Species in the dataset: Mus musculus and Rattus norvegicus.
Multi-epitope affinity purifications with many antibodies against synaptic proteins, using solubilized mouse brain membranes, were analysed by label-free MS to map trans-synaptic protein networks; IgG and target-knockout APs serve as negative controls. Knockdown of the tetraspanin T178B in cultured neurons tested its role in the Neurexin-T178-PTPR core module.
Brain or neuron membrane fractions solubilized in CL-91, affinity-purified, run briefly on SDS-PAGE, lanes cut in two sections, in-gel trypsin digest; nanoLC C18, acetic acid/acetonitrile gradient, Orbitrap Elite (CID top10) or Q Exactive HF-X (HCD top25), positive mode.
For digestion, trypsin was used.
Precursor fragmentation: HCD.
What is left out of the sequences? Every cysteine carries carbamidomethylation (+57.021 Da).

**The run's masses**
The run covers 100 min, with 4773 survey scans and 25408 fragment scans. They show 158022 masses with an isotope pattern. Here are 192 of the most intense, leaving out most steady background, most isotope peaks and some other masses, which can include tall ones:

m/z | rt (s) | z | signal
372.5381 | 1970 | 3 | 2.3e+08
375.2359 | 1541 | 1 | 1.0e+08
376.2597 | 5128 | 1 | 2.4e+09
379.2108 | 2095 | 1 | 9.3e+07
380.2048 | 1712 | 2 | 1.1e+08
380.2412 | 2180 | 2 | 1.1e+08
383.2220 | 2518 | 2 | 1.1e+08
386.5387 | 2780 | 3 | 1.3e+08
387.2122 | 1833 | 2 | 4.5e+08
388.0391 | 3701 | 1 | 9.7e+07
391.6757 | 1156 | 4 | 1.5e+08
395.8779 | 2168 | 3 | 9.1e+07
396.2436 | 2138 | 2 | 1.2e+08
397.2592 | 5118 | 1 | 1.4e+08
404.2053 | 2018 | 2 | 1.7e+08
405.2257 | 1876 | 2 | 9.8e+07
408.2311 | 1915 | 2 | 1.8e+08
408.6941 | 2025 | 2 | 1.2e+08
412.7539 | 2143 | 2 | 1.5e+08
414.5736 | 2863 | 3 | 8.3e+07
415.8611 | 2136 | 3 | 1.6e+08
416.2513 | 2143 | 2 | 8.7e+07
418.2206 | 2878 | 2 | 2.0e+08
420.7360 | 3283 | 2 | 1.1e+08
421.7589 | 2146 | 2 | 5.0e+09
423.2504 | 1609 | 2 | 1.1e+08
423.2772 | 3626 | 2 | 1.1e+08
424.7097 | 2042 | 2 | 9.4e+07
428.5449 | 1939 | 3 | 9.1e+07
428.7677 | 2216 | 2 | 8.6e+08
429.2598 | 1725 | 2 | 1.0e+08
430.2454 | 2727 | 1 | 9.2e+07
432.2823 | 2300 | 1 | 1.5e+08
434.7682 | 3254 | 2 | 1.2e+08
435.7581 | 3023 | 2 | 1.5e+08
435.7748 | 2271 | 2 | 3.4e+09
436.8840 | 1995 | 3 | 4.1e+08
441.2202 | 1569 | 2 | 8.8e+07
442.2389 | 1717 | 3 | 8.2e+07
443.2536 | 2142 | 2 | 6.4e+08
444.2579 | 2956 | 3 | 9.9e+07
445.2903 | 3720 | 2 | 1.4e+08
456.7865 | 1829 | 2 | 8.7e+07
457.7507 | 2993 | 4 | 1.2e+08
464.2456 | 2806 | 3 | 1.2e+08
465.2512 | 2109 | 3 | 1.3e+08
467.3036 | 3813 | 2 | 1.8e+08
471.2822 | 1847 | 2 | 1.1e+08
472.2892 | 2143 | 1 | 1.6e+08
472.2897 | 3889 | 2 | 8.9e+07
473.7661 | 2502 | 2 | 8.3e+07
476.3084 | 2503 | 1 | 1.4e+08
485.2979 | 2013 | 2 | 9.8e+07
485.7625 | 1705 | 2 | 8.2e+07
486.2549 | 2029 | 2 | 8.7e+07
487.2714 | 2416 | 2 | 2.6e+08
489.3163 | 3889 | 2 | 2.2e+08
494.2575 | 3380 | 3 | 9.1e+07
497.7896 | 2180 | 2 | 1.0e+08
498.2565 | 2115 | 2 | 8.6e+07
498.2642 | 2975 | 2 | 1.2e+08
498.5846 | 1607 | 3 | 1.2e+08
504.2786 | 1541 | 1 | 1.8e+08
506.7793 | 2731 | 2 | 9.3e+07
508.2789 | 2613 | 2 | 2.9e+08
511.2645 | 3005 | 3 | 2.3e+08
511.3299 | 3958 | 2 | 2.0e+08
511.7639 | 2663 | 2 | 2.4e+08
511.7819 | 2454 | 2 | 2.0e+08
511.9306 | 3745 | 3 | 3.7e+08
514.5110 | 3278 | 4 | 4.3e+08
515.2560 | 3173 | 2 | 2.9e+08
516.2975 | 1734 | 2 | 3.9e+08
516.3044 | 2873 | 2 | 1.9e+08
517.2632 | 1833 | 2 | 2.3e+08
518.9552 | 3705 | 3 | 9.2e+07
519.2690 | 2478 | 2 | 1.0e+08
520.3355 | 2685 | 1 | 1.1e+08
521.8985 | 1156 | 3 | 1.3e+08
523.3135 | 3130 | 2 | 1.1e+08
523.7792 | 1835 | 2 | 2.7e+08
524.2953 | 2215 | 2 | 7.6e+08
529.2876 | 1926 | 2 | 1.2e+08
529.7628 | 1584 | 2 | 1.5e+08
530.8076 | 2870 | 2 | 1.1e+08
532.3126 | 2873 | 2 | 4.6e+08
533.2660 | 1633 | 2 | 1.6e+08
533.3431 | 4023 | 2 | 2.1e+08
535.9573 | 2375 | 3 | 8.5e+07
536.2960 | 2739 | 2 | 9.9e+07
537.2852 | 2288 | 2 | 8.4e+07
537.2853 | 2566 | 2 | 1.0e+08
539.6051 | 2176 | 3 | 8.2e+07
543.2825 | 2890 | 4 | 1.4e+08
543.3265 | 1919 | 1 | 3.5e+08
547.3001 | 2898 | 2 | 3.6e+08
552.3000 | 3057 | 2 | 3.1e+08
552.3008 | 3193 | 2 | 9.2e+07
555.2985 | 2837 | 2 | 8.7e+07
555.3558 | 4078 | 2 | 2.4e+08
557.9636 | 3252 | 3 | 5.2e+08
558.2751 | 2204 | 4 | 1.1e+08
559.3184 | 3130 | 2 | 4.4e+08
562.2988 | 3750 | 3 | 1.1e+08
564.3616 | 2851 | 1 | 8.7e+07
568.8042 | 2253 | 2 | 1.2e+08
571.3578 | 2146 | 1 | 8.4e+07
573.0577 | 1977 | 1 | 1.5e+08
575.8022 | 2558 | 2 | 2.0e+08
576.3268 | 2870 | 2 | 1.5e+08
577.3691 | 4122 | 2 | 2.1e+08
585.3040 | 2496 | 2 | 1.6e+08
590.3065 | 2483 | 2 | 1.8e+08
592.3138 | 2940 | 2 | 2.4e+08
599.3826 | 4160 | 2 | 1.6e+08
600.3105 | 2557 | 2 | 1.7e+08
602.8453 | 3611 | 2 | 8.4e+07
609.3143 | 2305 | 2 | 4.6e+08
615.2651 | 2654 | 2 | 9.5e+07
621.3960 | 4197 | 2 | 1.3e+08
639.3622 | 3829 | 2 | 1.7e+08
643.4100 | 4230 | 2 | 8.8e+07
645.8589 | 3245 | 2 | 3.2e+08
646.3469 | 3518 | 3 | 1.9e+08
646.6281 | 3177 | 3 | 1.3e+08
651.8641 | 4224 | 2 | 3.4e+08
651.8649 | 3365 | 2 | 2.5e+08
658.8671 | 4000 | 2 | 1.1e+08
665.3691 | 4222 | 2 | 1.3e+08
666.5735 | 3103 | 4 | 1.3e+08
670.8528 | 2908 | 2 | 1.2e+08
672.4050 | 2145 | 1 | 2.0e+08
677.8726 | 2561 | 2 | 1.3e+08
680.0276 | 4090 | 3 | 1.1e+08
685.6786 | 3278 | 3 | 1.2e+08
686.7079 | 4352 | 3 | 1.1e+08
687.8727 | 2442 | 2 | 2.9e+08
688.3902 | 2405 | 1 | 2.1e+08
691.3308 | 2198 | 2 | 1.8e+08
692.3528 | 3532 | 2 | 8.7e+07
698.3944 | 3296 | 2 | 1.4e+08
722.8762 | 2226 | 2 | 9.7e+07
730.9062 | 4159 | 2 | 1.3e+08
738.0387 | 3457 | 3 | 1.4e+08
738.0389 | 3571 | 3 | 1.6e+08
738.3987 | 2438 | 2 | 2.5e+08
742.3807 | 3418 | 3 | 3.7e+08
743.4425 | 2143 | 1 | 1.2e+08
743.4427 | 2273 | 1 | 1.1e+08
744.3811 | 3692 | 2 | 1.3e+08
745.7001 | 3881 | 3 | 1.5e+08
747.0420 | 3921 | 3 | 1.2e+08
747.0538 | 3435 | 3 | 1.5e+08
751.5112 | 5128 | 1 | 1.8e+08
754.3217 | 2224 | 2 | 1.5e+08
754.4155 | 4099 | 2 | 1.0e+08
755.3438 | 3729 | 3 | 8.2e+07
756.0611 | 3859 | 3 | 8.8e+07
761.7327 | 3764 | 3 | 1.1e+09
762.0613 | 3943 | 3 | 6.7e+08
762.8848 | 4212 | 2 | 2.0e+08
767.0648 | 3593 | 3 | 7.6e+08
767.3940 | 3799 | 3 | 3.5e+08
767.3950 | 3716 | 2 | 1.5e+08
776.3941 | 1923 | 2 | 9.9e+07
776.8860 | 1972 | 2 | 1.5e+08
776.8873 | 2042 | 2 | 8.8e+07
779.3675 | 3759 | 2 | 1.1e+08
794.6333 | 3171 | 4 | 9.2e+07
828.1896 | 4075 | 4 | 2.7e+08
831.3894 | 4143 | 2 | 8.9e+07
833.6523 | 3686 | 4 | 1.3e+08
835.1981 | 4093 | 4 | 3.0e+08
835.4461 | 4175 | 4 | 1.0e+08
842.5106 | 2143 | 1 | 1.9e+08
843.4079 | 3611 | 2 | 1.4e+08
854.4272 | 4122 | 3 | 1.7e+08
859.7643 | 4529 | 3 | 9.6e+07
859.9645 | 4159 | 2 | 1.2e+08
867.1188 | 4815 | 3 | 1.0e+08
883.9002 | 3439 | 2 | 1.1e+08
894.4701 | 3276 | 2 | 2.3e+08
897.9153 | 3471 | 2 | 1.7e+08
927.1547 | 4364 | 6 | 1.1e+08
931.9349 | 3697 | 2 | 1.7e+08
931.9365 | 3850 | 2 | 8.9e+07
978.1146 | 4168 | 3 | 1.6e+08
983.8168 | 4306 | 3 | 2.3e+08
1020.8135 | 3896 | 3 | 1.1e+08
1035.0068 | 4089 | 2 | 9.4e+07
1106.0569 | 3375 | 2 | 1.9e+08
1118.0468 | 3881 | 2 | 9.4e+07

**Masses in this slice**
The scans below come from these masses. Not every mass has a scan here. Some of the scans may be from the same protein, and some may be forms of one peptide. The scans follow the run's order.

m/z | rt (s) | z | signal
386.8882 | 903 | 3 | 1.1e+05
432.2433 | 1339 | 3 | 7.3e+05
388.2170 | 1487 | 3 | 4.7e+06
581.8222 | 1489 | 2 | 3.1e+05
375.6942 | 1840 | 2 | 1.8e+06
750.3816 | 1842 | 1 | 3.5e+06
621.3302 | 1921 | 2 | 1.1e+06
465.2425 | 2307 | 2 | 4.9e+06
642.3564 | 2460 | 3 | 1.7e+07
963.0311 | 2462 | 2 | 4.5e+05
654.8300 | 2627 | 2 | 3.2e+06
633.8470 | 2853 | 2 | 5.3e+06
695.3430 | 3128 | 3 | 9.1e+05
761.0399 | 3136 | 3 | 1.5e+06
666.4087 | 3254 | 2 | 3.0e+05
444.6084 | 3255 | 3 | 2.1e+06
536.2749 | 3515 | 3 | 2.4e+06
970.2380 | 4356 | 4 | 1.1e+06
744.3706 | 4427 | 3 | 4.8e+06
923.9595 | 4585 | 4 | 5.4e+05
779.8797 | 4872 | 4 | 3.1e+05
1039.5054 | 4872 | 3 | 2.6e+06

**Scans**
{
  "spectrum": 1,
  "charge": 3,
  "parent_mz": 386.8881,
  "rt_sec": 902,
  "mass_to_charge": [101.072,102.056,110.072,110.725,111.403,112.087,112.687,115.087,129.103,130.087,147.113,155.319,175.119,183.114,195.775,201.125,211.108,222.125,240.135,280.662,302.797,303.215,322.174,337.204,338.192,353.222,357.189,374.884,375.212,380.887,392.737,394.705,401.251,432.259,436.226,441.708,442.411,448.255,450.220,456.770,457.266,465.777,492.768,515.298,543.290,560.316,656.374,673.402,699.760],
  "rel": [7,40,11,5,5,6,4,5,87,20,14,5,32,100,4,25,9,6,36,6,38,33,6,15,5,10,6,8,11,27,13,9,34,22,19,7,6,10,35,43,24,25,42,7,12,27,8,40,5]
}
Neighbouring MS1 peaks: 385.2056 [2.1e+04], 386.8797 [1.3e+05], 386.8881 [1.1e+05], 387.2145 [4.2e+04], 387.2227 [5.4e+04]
ID: EVEKLQEKR, 99%
From: Kinesin-like protein KIF2A (Kif2a, Q9WV63, Rattus norvegicus)
Explained peaks:
101.07,imm Q
102.06,a1
112.09,imm R-NH3
175.12,y1
201.13,a2
211.11,b2-H2O
280.66,y4++
303.22,y2
337.20,y5++
380.89,prec-H2O+++
392.74,y6-NH3++
401.25,y6++
432.26,y3
456.77,y7-H2O++
465.78,y7++
492.77,b8++
543.29,y4-NH3
560.32,y4
656.37,y5-NH3
673.40,y5

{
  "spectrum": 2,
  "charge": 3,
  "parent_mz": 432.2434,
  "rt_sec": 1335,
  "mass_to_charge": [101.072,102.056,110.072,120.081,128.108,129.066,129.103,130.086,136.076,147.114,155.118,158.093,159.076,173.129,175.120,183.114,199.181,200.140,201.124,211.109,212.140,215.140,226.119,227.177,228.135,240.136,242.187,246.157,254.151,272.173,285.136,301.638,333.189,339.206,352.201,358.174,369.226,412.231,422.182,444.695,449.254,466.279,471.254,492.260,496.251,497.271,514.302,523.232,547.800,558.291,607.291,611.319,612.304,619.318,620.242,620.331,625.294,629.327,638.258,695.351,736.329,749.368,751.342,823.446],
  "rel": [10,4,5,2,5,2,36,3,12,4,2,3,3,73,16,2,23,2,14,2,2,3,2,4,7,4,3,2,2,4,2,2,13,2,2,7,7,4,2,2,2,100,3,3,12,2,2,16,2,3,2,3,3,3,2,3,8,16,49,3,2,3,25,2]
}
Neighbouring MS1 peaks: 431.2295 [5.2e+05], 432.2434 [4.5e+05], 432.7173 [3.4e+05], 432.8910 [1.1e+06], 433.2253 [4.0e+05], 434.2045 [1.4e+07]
ID: TVASIKNDPPPR, 99%
From: Kinesin-like protein KIF2A (Kif2a, Q9WV63, Rattus norvegicus)
Explained peaks:
158.09,y1-NH3
159.08,internal-AS
173.13,a2
175.12,y1
183.11,b2-H2O
201.12,b2
242.19,internal-IK
254.15,b3-H2O
272.17,y2
352.20,y3-NH3
358.17,internal-KND
369.23,y3
412.23,y7++
449.25,y4-NH3
466.28,y4
547.80,y10++
695.35,y6
823.45,y7
Probable second peptide in the scan: ILDTCSR, 2+, precursor 432.72. Ions: b2 227.18, y3 422.18, y4 523.23, y5 638.26, y6 751.34

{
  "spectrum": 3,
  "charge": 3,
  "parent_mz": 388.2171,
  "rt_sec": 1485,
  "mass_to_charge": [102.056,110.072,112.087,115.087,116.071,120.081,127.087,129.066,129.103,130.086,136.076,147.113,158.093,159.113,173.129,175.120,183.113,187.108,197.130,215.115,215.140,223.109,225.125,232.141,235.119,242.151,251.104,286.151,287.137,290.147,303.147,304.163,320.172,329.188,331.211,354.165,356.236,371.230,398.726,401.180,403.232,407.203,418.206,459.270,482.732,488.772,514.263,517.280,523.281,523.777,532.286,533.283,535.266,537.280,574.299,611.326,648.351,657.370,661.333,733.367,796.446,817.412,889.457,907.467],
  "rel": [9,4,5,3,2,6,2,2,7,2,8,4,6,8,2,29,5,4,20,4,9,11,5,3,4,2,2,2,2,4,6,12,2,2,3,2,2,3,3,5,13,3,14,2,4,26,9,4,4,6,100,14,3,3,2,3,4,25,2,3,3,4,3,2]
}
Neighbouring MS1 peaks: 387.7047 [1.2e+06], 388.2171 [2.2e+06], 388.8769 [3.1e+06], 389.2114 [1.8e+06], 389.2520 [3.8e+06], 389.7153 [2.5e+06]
ID: VSYRPTQVGR, 99%
From: Tenascin-R (Tnr, Q8BYI9, Mus musculus)
Explained peaks:
112.09,imm R-NH3
136.08,imm Y
158.09,y1-NH3
159.11,a2
175.12,y1
187.11,b2
215.12,y2-NH3
223.11,internal-SY-CO
232.14,y2
251.10,internal-SY
320.17,internal-YR
329.19,y6++
331.21,y3
398.73,y7-NH3++
407.20,internal-SYR
459.27,y4
488.77,y8++
523.28,y9-H2O++
523.78,y9-NH3++
532.29,y9++
657.37,y6
796.45,y7-NH3

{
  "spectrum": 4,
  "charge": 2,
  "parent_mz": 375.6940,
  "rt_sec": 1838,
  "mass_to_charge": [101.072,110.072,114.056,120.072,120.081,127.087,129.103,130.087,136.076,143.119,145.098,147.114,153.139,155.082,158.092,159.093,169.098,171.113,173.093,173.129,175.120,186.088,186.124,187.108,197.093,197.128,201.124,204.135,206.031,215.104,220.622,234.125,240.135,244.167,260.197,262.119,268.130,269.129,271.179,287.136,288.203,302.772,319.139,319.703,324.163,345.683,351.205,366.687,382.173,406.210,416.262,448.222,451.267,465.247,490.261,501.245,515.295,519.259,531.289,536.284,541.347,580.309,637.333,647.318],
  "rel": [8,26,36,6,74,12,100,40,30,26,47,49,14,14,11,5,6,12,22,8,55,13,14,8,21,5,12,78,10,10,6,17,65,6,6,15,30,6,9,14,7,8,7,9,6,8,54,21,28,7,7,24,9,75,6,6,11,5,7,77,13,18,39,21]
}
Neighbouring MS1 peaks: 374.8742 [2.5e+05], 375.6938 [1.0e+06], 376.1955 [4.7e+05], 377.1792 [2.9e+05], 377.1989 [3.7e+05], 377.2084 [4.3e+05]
ID: (ac)-ATANFGK, 99%
From: Kinesin-like protein KIF2A (Kif2a, Q9WV63, Rattus norvegicus)
Explained peaks:
114.06,b1
120.08,imm F
129.10,y1-H2O
130.09,y1-NH3
145.10,internal-TA-CO
147.11,y1
155.08,internal-TA-H2O
158.09,internal-AN-CO
173.09,internal-TA
186.09,internal-AN
186.12,y2-H2O
187.11,a2
197.09,b2-H2O
204.14,y2
215.10,b2
234.13,internal-NF-CO
262.12,internal-NF
268.13,b3-H2O
287.14,internal-TAN
351.21,y3
366.69,prec-H2O++
382.17,b4-H2O
448.22,y4-NH3
465.25,y4
519.26,y5-NH3
536.28,y5
637.33,y6

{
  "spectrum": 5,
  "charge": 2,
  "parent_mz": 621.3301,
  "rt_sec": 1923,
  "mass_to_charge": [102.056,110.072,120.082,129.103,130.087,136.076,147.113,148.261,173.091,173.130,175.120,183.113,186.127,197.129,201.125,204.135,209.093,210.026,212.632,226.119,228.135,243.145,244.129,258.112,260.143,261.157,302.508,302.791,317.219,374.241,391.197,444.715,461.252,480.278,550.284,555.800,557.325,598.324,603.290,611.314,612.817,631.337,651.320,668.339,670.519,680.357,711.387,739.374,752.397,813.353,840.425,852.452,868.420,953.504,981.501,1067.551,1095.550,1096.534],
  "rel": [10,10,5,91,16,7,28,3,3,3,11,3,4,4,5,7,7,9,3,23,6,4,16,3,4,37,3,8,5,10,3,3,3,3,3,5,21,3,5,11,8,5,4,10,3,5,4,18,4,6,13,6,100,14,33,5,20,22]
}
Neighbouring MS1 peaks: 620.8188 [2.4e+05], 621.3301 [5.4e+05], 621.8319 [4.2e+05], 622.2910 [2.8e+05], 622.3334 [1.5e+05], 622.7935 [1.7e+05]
ID: (pyro)-QTRLEGAEINK, 99%
From: Kinesin-like protein KIF2A (Kif2a, Q9WV63, Rattus norvegicus)
Explained peaks:
102.06,imm E
129.10,y1-H2O
130.09,y1-NH3
147.11,y1
228.14,internal-IN
243.15,y2-H2O
244.13,y2-NH3
261.16,y2
374.24,y3
611.31,b5
612.82,prec-NH3++
631.34,y6
668.34,b6
739.37,b7
840.43,a8
868.42,b8
953.50,a9
981.50,b9
1067.55,a10
1095.55,b10

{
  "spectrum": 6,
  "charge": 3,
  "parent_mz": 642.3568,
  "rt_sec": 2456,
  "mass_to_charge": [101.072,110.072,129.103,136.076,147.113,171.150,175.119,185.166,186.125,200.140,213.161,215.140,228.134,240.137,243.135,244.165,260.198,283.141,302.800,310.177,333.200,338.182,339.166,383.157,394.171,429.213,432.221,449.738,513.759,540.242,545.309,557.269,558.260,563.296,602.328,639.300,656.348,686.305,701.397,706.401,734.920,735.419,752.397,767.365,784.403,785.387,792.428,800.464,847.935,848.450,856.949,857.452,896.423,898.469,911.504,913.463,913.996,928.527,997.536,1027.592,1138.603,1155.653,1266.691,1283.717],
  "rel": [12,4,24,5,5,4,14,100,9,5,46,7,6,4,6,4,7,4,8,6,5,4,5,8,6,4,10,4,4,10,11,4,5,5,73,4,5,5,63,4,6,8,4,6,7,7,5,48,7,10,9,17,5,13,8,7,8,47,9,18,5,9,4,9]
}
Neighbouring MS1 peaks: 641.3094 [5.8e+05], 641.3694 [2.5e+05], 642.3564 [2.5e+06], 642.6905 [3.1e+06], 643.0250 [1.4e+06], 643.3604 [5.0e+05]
ID: VLEDGKQQVQVVGLQER, 99%
From: Kinesin-like protein KIF2A (Kif2a, Q9WV63, Rattus norvegicus)
Explained peaks:
101.07,imm Q
175.12,y1
185.17,a2
186.13,internal-GK
200.14,internal-QV-CO
213.16,b2
215.14,internal-LE-CO
228.13,internal-QV
243.14,internal-LE
429.21,internal-DGKQ
432.22,y3
449.74,b8++
545.31,y4
563.30,b10++
602.33,y5
701.40,y6
706.40,y12++
734.92,y13++
735.42,y13++ iso1
752.40,b7-H2O
792.43,y14++
800.46,y7
848.45,y15-NH3++
856.95,y15++
857.45,y15++ iso1
898.47,b8
911.50,y8-NH3
928.53,y8
997.54,b9
1027.59,y9
1155.65,y10
1266.69,y11-NH3
1283.72,y11

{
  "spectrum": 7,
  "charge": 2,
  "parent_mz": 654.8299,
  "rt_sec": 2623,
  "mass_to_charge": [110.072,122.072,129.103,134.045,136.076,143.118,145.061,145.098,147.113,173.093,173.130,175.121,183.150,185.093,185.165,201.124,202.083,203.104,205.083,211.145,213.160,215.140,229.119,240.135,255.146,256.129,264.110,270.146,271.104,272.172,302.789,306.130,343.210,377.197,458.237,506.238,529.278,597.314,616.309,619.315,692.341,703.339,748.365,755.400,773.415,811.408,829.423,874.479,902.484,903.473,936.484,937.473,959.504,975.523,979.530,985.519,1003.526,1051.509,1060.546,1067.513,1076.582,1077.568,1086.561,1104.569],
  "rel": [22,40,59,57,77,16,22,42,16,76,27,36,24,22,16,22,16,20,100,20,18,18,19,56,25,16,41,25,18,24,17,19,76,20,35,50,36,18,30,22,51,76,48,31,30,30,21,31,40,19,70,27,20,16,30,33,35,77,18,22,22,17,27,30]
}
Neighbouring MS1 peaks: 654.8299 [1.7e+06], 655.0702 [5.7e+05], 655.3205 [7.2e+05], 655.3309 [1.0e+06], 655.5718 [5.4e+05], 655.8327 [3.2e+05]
ID: GSLDYRPLTTAD, 99%
From: Kinesin-like protein KIF2A (Kif2a, Q9WV63, Rattus norvegicus)
Explained peaks:
134.05,y1
136.08,imm Y
145.06,b2
205.08,y2
240.14,b3-H2O
306.13,y3
692.34,b6
755.40,y7-H2O
773.42,y7
874.48,a8
902.48,b8
936.48,y8
985.52,b9-H2O
1003.53,b9
1051.51,y9
1076.58,a10
1086.56,b10-H2O
1104.57,b10

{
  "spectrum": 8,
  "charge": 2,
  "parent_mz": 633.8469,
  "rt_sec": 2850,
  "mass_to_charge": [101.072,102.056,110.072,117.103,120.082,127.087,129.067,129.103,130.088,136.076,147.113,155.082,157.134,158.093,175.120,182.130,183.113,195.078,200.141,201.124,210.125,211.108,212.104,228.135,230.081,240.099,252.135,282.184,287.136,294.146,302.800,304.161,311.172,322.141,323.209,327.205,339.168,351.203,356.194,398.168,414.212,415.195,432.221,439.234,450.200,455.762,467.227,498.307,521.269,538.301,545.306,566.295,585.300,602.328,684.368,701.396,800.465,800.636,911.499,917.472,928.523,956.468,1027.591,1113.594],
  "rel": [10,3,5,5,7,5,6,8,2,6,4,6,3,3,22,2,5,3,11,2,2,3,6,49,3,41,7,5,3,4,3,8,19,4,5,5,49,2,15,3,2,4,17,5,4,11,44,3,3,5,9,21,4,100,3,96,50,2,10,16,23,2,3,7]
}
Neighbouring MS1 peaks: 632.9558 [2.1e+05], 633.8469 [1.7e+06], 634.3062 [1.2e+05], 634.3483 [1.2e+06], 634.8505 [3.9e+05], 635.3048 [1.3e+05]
Against scan 6, the neutral mass is about 658.37 Da lighter. Recurring here: that scan's y1, y3, y4, y5, y6, y7, y8 and y9. Moved by the same mass: scan 6's b8 to 240.10 (b2 here), b9 to 339.17 (b3 here).
ID: (pyro)-QQVQVVGLQER, 99%
From: Kinesin-like protein KIF2A (Kif2a, Q9WV63, Rattus norvegicus)
Explained peaks:
101.07,imm Q
102.06,imm E
158.09,y1-NH3
175.12,y1
200.14,internal-QV-CO
212.10,a2
228.14,internal-QV
240.10,b2
287.14,y2-NH3
304.16,y2
311.17,a3
322.14,b3-NH3
327.21,internal-VQV
339.17,b3
351.20,y6++
356.19,internal-QVQ
414.21,y3-H2O
415.20,y3-NH3
432.22,y3
439.23,a4
450.20,b4-NH3
455.76,y8-H2O++
467.23,b4
538.30,a5
545.31,y4
566.30,b5
585.30,y5-NH3
602.33,y5
684.37,y6-NH3
701.40,y6
800.47,y7
911.50,y8-NH3
928.52,y8
1027.59,y9

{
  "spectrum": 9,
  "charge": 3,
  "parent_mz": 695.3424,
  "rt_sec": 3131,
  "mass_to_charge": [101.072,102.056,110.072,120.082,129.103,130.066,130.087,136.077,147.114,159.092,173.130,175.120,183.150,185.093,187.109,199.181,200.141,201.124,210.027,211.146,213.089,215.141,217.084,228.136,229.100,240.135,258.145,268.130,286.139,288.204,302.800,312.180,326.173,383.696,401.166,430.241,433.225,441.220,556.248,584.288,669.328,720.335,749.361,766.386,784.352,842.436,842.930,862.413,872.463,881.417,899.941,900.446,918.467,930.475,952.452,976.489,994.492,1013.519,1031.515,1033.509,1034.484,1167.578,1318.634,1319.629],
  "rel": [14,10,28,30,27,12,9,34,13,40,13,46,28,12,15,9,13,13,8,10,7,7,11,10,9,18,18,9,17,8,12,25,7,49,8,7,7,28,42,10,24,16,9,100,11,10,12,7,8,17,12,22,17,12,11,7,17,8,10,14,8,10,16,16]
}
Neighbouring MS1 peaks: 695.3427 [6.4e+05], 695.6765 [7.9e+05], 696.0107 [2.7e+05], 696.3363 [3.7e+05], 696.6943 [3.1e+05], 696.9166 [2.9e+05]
ID: (fo)-GSLDYRPLTTADPIDEHR, 80% or other, 20%
From: Kinesin-like protein KIF2A (Kif2a, Q9WV63, Rattus norvegicus), if the peptide is right
Explained peaks:
102.06,imm E
110.07,imm H
136.08,imm Y
173.13,internal-SL-CO
175.12,y1
183.15,internal-PL-CO
185.09,internal-DP-CO
201.12,internal-SL
211.15,internal-PL
213.09,internal-DP
215.14,internal-LT
258.15,a3
268.13,b3-H2O
286.14,b3
312.18,y2
326.17,internal-DPI
383.70,y6++
401.17,b4
441.22,y3
556.25,y4
669.33,y5
720.34,b6
749.36,y6-NH3
766.39,y6
842.44,y14++
842.93,y14++ iso1
881.42,y7
899.94,y15++
900.45,y15++ iso1
930.48,b8
952.45,y8
1013.52,b9-H2O
1031.52,b9
1318.63,b12
1319.63,b12 iso1

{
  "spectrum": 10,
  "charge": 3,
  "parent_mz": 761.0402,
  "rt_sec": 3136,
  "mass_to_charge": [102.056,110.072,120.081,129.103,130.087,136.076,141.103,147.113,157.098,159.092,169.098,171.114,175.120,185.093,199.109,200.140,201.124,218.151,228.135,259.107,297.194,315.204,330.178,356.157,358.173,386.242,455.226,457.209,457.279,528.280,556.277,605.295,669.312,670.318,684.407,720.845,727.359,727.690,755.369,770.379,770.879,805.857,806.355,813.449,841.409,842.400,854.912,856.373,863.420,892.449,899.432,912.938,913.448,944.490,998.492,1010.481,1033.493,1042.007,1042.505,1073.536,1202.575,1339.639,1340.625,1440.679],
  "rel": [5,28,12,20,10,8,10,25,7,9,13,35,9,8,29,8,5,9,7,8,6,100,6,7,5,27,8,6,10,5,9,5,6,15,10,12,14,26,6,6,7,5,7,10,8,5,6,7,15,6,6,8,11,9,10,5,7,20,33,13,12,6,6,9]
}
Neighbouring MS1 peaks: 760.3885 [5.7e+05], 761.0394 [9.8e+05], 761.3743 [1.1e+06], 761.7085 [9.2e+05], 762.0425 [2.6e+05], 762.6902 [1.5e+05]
ID: TPSGNVWVTHEEMENLAAPAK, 99%
From: PTPRF interacting protein alpha 2 (Ppfia2, A0A8I6AM56, Rattus norvegicus)
Explained peaks:
102.06,imm E
110.07,imm H
129.10,y1-H2O
130.09,y1-NH3
141.10,internal-AP-CO
147.11,y1
157.10,internal-PS-CO
159.09,imm W
169.10,internal-AP
171.11,a2
185.09,internal-PS
199.11,b2
200.14,y2-H2O
201.12,y2-NH3
218.15,y2
228.14,internal-NL
259.11,internal-SGN
297.19,y3-H2O
315.20,y3
356.16,internal-PSGN
358.17,internal-SGNV
386.24,y4
455.23,internal-PSGNV
457.21,b5
457.28,y5
528.28,a6
556.28,b6
669.31,b12++
670.32,y12++
684.41,y7
720.85,y13++
727.36,y20+++
727.69,y20+++ iso1
755.37,prec-NH3+++
770.38,y14++
770.88,y14++ iso1
813.45,y8
854.91,y15-NH3++
856.37,b15++
863.42,y15++
944.49,y9
998.49,y18++
1033.49,y19-NH3++
1042.01,y19++
1042.51,y19++ iso1
1073.54,y10
1202.58,y11
1339.64,y12
1440.68,y13

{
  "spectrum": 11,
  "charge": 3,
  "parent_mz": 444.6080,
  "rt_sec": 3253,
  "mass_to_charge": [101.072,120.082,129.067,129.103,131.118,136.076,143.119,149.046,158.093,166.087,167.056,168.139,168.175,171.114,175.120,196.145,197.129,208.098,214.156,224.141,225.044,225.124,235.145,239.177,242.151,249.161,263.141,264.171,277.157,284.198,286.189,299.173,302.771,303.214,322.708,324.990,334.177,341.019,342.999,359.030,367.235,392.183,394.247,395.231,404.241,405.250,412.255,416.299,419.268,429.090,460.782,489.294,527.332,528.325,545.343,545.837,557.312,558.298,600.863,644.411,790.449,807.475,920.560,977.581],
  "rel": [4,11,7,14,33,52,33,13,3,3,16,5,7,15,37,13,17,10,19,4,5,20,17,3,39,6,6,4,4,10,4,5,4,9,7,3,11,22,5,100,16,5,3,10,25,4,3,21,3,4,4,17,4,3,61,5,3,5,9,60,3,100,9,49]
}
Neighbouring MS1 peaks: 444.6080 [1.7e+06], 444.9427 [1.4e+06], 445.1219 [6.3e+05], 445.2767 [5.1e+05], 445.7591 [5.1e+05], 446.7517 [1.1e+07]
ID: IQIGIYVEIKR, 99%
From: Kinesin-like protein KIF2A (Kif2a, Q9WV63, Rattus norvegicus)
Explained peaks:
101.07,imm Q
136.08,imm Y
143.12,internal-IG-CO
158.09,y1-NH3
171.11,internal-IG
175.12,y1
214.16,a2
224.14,b2-H2O
225.12,b2-NH3
235.15,internal-YV-CO
242.15,b2
249.16,internal-IY-CO
263.14,internal-YV
264.17,y4-H2O++
277.16,internal-IY
284.20,internal-IGI
286.19,y2-NH3
299.17,internal-QIG
303.21,y2
322.71,y5++
334.18,internal-GIY
392.18,internal-YVE
394.25,b4-H2O
395.23,b4-NH3
404.24,y6++
412.26,b4
416.30,y3
460.78,y7++
489.29,y8++
527.33,y4-H2O
545.34,y4
545.84,y9++
600.86,y10-H2O++
644.41,y5
790.45,y6-NH3
807.48,y6
920.56,y7
977.58,y8

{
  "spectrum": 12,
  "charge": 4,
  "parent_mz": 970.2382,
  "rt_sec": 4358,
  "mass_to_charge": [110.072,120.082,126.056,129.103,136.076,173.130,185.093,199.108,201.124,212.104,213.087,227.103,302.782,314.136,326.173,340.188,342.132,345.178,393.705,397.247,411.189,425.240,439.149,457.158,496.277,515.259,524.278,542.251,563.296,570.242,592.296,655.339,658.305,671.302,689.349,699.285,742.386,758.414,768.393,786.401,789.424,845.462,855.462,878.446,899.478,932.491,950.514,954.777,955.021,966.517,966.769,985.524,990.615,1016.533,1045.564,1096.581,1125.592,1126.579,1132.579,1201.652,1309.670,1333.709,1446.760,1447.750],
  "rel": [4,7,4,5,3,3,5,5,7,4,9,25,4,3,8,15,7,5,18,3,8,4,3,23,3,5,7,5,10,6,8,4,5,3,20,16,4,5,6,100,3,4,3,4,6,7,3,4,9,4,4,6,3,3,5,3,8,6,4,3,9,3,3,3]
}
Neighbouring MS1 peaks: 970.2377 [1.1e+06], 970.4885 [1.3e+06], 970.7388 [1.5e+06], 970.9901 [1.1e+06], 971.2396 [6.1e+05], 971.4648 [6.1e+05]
ID: GKEIDLESIFSLNPDLVPDEDIEPSPELPPPSSSSK, 45% or GKEIDLESIFSLNPDLVPDEDIEPSPEIPPPSSSSK, 45%
Leucine and isoleucine cannot be told apart here.
From: Kinesin-like protein KIF2A (Kif2a, Q9WV63, Rattus norvegicus)
Explained peaks (first sequence):
120.08,imm F
129.10,y1-H2O
173.13,internal-SI-CO
185.09,internal-PS
199.11,internal-EP-CO
201.12,internal-SI
212.10,internal-NP
213.09,internal-PD
227.10,internal-EP
314.14,internal-EPS
326.17,internal-PDL
340.19,internal-IEP
342.13,internal-PDE
345.18,y7++
393.71,y8++
411.19,internal-EPSP
425.24,internal-PDLV
457.16,internal-PDED
563.30,y11++
570.24,internal-PDEDI
592.30,y6
655.34,y13++
689.35,y7
699.29,internal-PDEDIE
768.39,y8-H2O
786.40,y8
899.48,y9
985.52,b9
1125.59,y11
1309.67,y13
1446.76,b13

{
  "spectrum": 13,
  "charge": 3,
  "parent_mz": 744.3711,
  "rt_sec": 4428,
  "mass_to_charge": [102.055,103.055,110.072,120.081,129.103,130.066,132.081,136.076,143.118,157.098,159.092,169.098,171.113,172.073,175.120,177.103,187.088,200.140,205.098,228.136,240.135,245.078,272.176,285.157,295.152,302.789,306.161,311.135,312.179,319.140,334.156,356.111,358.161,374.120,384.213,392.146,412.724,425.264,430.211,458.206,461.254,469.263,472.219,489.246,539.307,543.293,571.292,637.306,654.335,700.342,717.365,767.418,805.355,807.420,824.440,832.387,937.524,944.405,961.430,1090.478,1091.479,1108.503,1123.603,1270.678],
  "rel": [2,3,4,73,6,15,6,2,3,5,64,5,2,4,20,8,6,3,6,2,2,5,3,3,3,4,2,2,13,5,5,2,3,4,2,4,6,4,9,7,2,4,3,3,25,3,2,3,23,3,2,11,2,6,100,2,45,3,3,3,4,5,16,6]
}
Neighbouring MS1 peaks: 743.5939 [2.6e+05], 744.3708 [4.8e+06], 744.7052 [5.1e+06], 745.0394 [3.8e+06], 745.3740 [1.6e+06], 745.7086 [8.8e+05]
ID: VGFGNLEDEFWLGLDNIHR, 99%
From: Tenascin-R (Tnr, Q8BYI9, Mus musculus)
Explained peaks:
102.06,imm E
110.07,imm H
120.08,imm F
129.10,a2
143.12,internal-LG-CO
157.10,b2
159.09,imm W
171.11,internal-LG
172.07,internal-GN
175.12,y1
177.10,internal-GF-CO
200.14,internal-NL-CO
205.10,internal-GF
228.14,internal-NL
245.08,internal-ED
285.16,internal-GNL
295.15,y2-NH3
306.16,internal-FW-CO
312.18,y2
319.14,internal-FGN
334.16,internal-FW
356.11,internal-EDE-H2O
358.16,internal-LED
374.12,internal-EDE
384.21,y6++
392.15,internal-DEF
412.72,y7++
425.26,y3
458.21,b5-NH3
469.26,y8++
539.31,y4
571.29,b6-NH3
637.31,y5-NH3
654.34,y5
717.37,b7
767.42,y6
807.42,y7-NH3
824.44,y7
832.39,b8
937.52,y8
944.41,b9-NH3
961.43,b9
1091.48,b10-NH3
1108.50,b10
1123.60,y9
1270.68,y10

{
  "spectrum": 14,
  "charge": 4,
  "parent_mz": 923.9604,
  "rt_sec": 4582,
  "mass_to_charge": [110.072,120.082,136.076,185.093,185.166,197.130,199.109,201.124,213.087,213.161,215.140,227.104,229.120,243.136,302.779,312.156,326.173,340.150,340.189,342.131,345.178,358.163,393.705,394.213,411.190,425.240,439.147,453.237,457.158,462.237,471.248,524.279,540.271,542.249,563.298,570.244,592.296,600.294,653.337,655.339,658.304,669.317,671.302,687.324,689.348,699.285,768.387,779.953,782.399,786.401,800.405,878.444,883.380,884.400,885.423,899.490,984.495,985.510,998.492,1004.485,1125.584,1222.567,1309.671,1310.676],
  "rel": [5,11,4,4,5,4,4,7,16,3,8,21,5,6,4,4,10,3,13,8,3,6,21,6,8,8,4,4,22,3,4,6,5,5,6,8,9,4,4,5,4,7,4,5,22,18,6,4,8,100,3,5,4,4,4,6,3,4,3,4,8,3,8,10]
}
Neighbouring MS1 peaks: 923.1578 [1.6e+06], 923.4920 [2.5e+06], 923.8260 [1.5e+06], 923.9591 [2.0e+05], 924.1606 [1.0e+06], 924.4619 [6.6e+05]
ID: EIDLESIFSLNPDLVPDEDIEPSPELPPPSSSSK, 45% or EIDLESIFSLNPDLVPDEDIEPSPEIPPPSSSSK, 45%
Leucine and isoleucine cannot be told apart here.
From: Kinesin-like protein KIF2A (Kif2a, Q9WV63, Rattus norvegicus)
Explained peaks (first sequence):
120.08,imm F
185.09,internal-PS
185.17,internal-LV-CO
197.13,internal-VP
199.11,internal-EP-CO
201.12,internal-SI
213.09,internal-PD
213.16,internal-LV
215.14,a2
227.10,internal-EP
229.12,internal-ID
243.14,b2
312.16,internal-VPD
326.17,internal-PDL
340.15,b3-H2O
340.19,internal-IEP
342.13,internal-PDE
345.18,y7++
358.16,b3
393.71,y8++
411.19,internal-EPSP
425.24,internal-PDLV
453.24,b4-H2O
457.16,internal-PDED
462.24,internal-FSLN
471.25,b4
563.30,y11++
570.24,internal-PDEDI
592.30,y6
600.29,b5
655.34,y13++
669.32,b6-H2O
687.32,b6
689.35,y7
699.29,internal-PDEDIE
768.39,y8-H2O
782.40,b7-H2O
786.40,y8
800.41,b7
899.49,y9
1004.49,y19++
1125.58,y11
1309.67,y13
1310.68,y13 iso1

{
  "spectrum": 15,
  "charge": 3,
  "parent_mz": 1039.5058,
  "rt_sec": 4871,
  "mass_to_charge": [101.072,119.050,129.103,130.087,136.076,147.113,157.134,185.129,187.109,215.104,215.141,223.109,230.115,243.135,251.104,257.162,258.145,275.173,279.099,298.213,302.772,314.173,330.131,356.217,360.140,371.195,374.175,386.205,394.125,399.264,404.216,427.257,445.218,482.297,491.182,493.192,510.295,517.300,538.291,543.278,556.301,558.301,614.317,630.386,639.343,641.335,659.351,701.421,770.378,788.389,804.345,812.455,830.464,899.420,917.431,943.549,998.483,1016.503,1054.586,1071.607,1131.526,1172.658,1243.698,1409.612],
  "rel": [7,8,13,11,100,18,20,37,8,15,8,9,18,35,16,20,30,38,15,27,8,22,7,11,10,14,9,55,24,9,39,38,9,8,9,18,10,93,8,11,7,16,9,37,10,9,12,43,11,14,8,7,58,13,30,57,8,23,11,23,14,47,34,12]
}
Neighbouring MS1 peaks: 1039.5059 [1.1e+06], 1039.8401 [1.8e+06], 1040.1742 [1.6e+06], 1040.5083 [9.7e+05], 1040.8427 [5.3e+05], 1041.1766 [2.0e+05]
ID: ALLEMTEEVDYDVDSYATQLEAILEQK, 99%
From: Kinesin-like protein KIF2A (Kif2a, Q9WV63, Rattus norvegicus)
Explained peaks:
101.07,imm Q
129.10,y1-H2O
130.09,y1-NH3
136.08,imm Y
147.11,y1
157.13,a2
185.13,b2
187.11,internal-VD-CO
215.10,internal-VD
215.14,internal-LE-CO
223.11,internal-SY-CO
230.12,internal-TQ
243.14,internal-LE
251.10,internal-SY
257.16,y2-H2O
258.15,y2-NH3
275.17,y2
279.10,internal-DY
298.21,b3
314.17,internal-LEA
330.13,internal-DVD
356.22,internal-LLE
360.14,internal-TEE
371.20,internal-QLE
374.18,internal-LEM
386.21,y3-H2O
394.13,internal-DYD
399.26,a4
404.22,y3
427.26,b4
491.18,internal-EMTE
493.19,internal-VDYD
517.30,y4
558.30,b5
630.39,y5
641.34,b6-H2O
659.35,b6
701.42,y6
770.38,b7-H2O
788.39,b7
812.46,y7-H2O
830.46,y7
899.42,b8-H2O
917.43,b8
943.55,y8
998.48,b9-H2O
1016.50,b9
1054.59,y9-NH3
1071.61,y9
1131.53,b10
1172.66,y10
1243.70,y11
1409.61,b12

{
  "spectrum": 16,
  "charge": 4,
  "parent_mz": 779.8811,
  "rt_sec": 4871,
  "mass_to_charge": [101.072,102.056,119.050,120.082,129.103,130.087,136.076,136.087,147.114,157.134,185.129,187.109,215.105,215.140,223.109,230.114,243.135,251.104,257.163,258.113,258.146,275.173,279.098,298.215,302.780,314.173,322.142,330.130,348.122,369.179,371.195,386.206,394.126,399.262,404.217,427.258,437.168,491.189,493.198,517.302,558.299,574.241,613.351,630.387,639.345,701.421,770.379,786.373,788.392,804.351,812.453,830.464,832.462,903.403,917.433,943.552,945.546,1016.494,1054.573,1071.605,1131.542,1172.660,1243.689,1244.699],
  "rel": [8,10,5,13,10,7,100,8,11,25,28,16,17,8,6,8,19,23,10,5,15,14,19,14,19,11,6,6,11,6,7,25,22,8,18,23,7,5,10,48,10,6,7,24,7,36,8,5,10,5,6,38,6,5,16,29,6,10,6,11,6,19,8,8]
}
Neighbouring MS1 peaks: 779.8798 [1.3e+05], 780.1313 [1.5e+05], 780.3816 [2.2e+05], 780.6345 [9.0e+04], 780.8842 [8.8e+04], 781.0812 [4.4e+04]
Same neutral mass as scan 15, at another charge and at about the same time. The peaks in common include that scan's y4, y5, y6, y7, y8, y9, y10 and y11.
ID: ALLEMTEEVDYDVDSYATQLEAILEQK, 99%
From: Kinesin-like protein KIF2A (Kif2a, Q9WV63, Rattus norvegicus)
Explained peaks:
101.07,imm Q
102.06,imm E
129.10,y1-H2O
130.09,y1-NH3
136.08,imm Y
147.11,y1
157.13,a2
185.13,b2
187.11,internal-VD-CO
215.11,internal-VD
215.14,internal-LE-CO
223.11,internal-SY-CO
230.11,internal-TQ
243.14,internal-LE
251.10,internal-SY
257.16,y2-H2O
258.15,y2-NH3
275.17,y2
279.10,internal-DY
298.22,b3
314.17,internal-LEA
322.14,internal-SYA
330.13,internal-DVD
371.20,internal-QLE
386.21,y3-H2O
394.13,internal-DYD
399.26,a4
404.22,y3
427.26,b4
437.17,internal-DSYA
493.20,internal-VDYD
517.30,y4
558.30,b5
630.39,y5
701.42,y6
770.38,b7-H2O
788.39,b7
812.45,y7-H2O
830.46,y7
917.43,b8
943.55,y8
1016.49,b9
1054.57,y9-NH3
1071.61,y9
1131.54,b10
1172.66,y10
1243.69,y11
1244.70,y11 iso1

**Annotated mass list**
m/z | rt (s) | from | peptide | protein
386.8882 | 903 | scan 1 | EVEKLQEKR | Kif2a
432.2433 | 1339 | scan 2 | TVASIKNDPPPR | Kif2a
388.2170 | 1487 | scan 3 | VSYRPTQVGR | Tnr
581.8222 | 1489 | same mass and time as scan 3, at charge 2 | VSYRPTQVGR | Tnr
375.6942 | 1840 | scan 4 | (ac)-ATANFGK | Kif2a
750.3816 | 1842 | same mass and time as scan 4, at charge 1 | (ac)-ATANFGK | Kif2a
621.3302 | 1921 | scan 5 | (pyro)-QTRLEGAEINK | Kif2a
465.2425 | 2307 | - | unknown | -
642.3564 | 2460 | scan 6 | VLEDGKQQVQVVGLQER | Kif2a
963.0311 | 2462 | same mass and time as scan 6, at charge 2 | VLEDGKQQVQVVGLQER | Kif2a
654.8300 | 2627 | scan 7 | GSLDYRPLTTAD | Kif2a
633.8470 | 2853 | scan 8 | (pyro)-QQVQVVGLQER | Kif2a
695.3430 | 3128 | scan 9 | (fo)-GSLDYRPLTTADPIDEHR (uncertain) | Kif2a, if the peptide is right
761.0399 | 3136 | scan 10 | TPSGNVWVTHEEMENLAAPAK | Ppfia2
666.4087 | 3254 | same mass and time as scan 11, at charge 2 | IQIGIYVEIKR | Kif2a
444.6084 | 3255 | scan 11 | IQIGIYVEIKR | Kif2a
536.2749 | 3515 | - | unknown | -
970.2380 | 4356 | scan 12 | GKEIDLESIFSLNPDLVPDEDIEPSPELPPPSSSSK (I or L uncertain) | Kif2a
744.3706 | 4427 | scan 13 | VGFGNLEDEFWLGLDNIHR | Tnr
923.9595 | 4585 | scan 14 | EIDLESIFSLNPDLVPDEDIEPSPELPPPSSSSK (I or L uncertain) | Kif2a
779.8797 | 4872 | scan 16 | ALLEMTEEVDYDVDSYATQLEAILEQK | Kif2a
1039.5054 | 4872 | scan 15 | ALLEMTEEVDYDVDSYATQLEAILEQK | Kif2a

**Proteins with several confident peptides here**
- Scans 1, 2, 4, 5, 6, 7, 8, 11, 12, 14, 15 and 16: 11 peptides of Kinesin-like protein KIF2A (Kif2a, Q9WV63, Rattus norvegicus). These scans cover residues 2-19, 51-86, 96-107, 161-169, 205-216, 385-401, 472-482 and 643-669 of its 705 residues. Scan 9 may belong here too.
- Scans 3 and 13: 2 peptides of Tenascin-R (Tnr, Q8BYI9, Mus musculus). These scans cover residues 896-905 and 1199-1217 of its 1358 residues.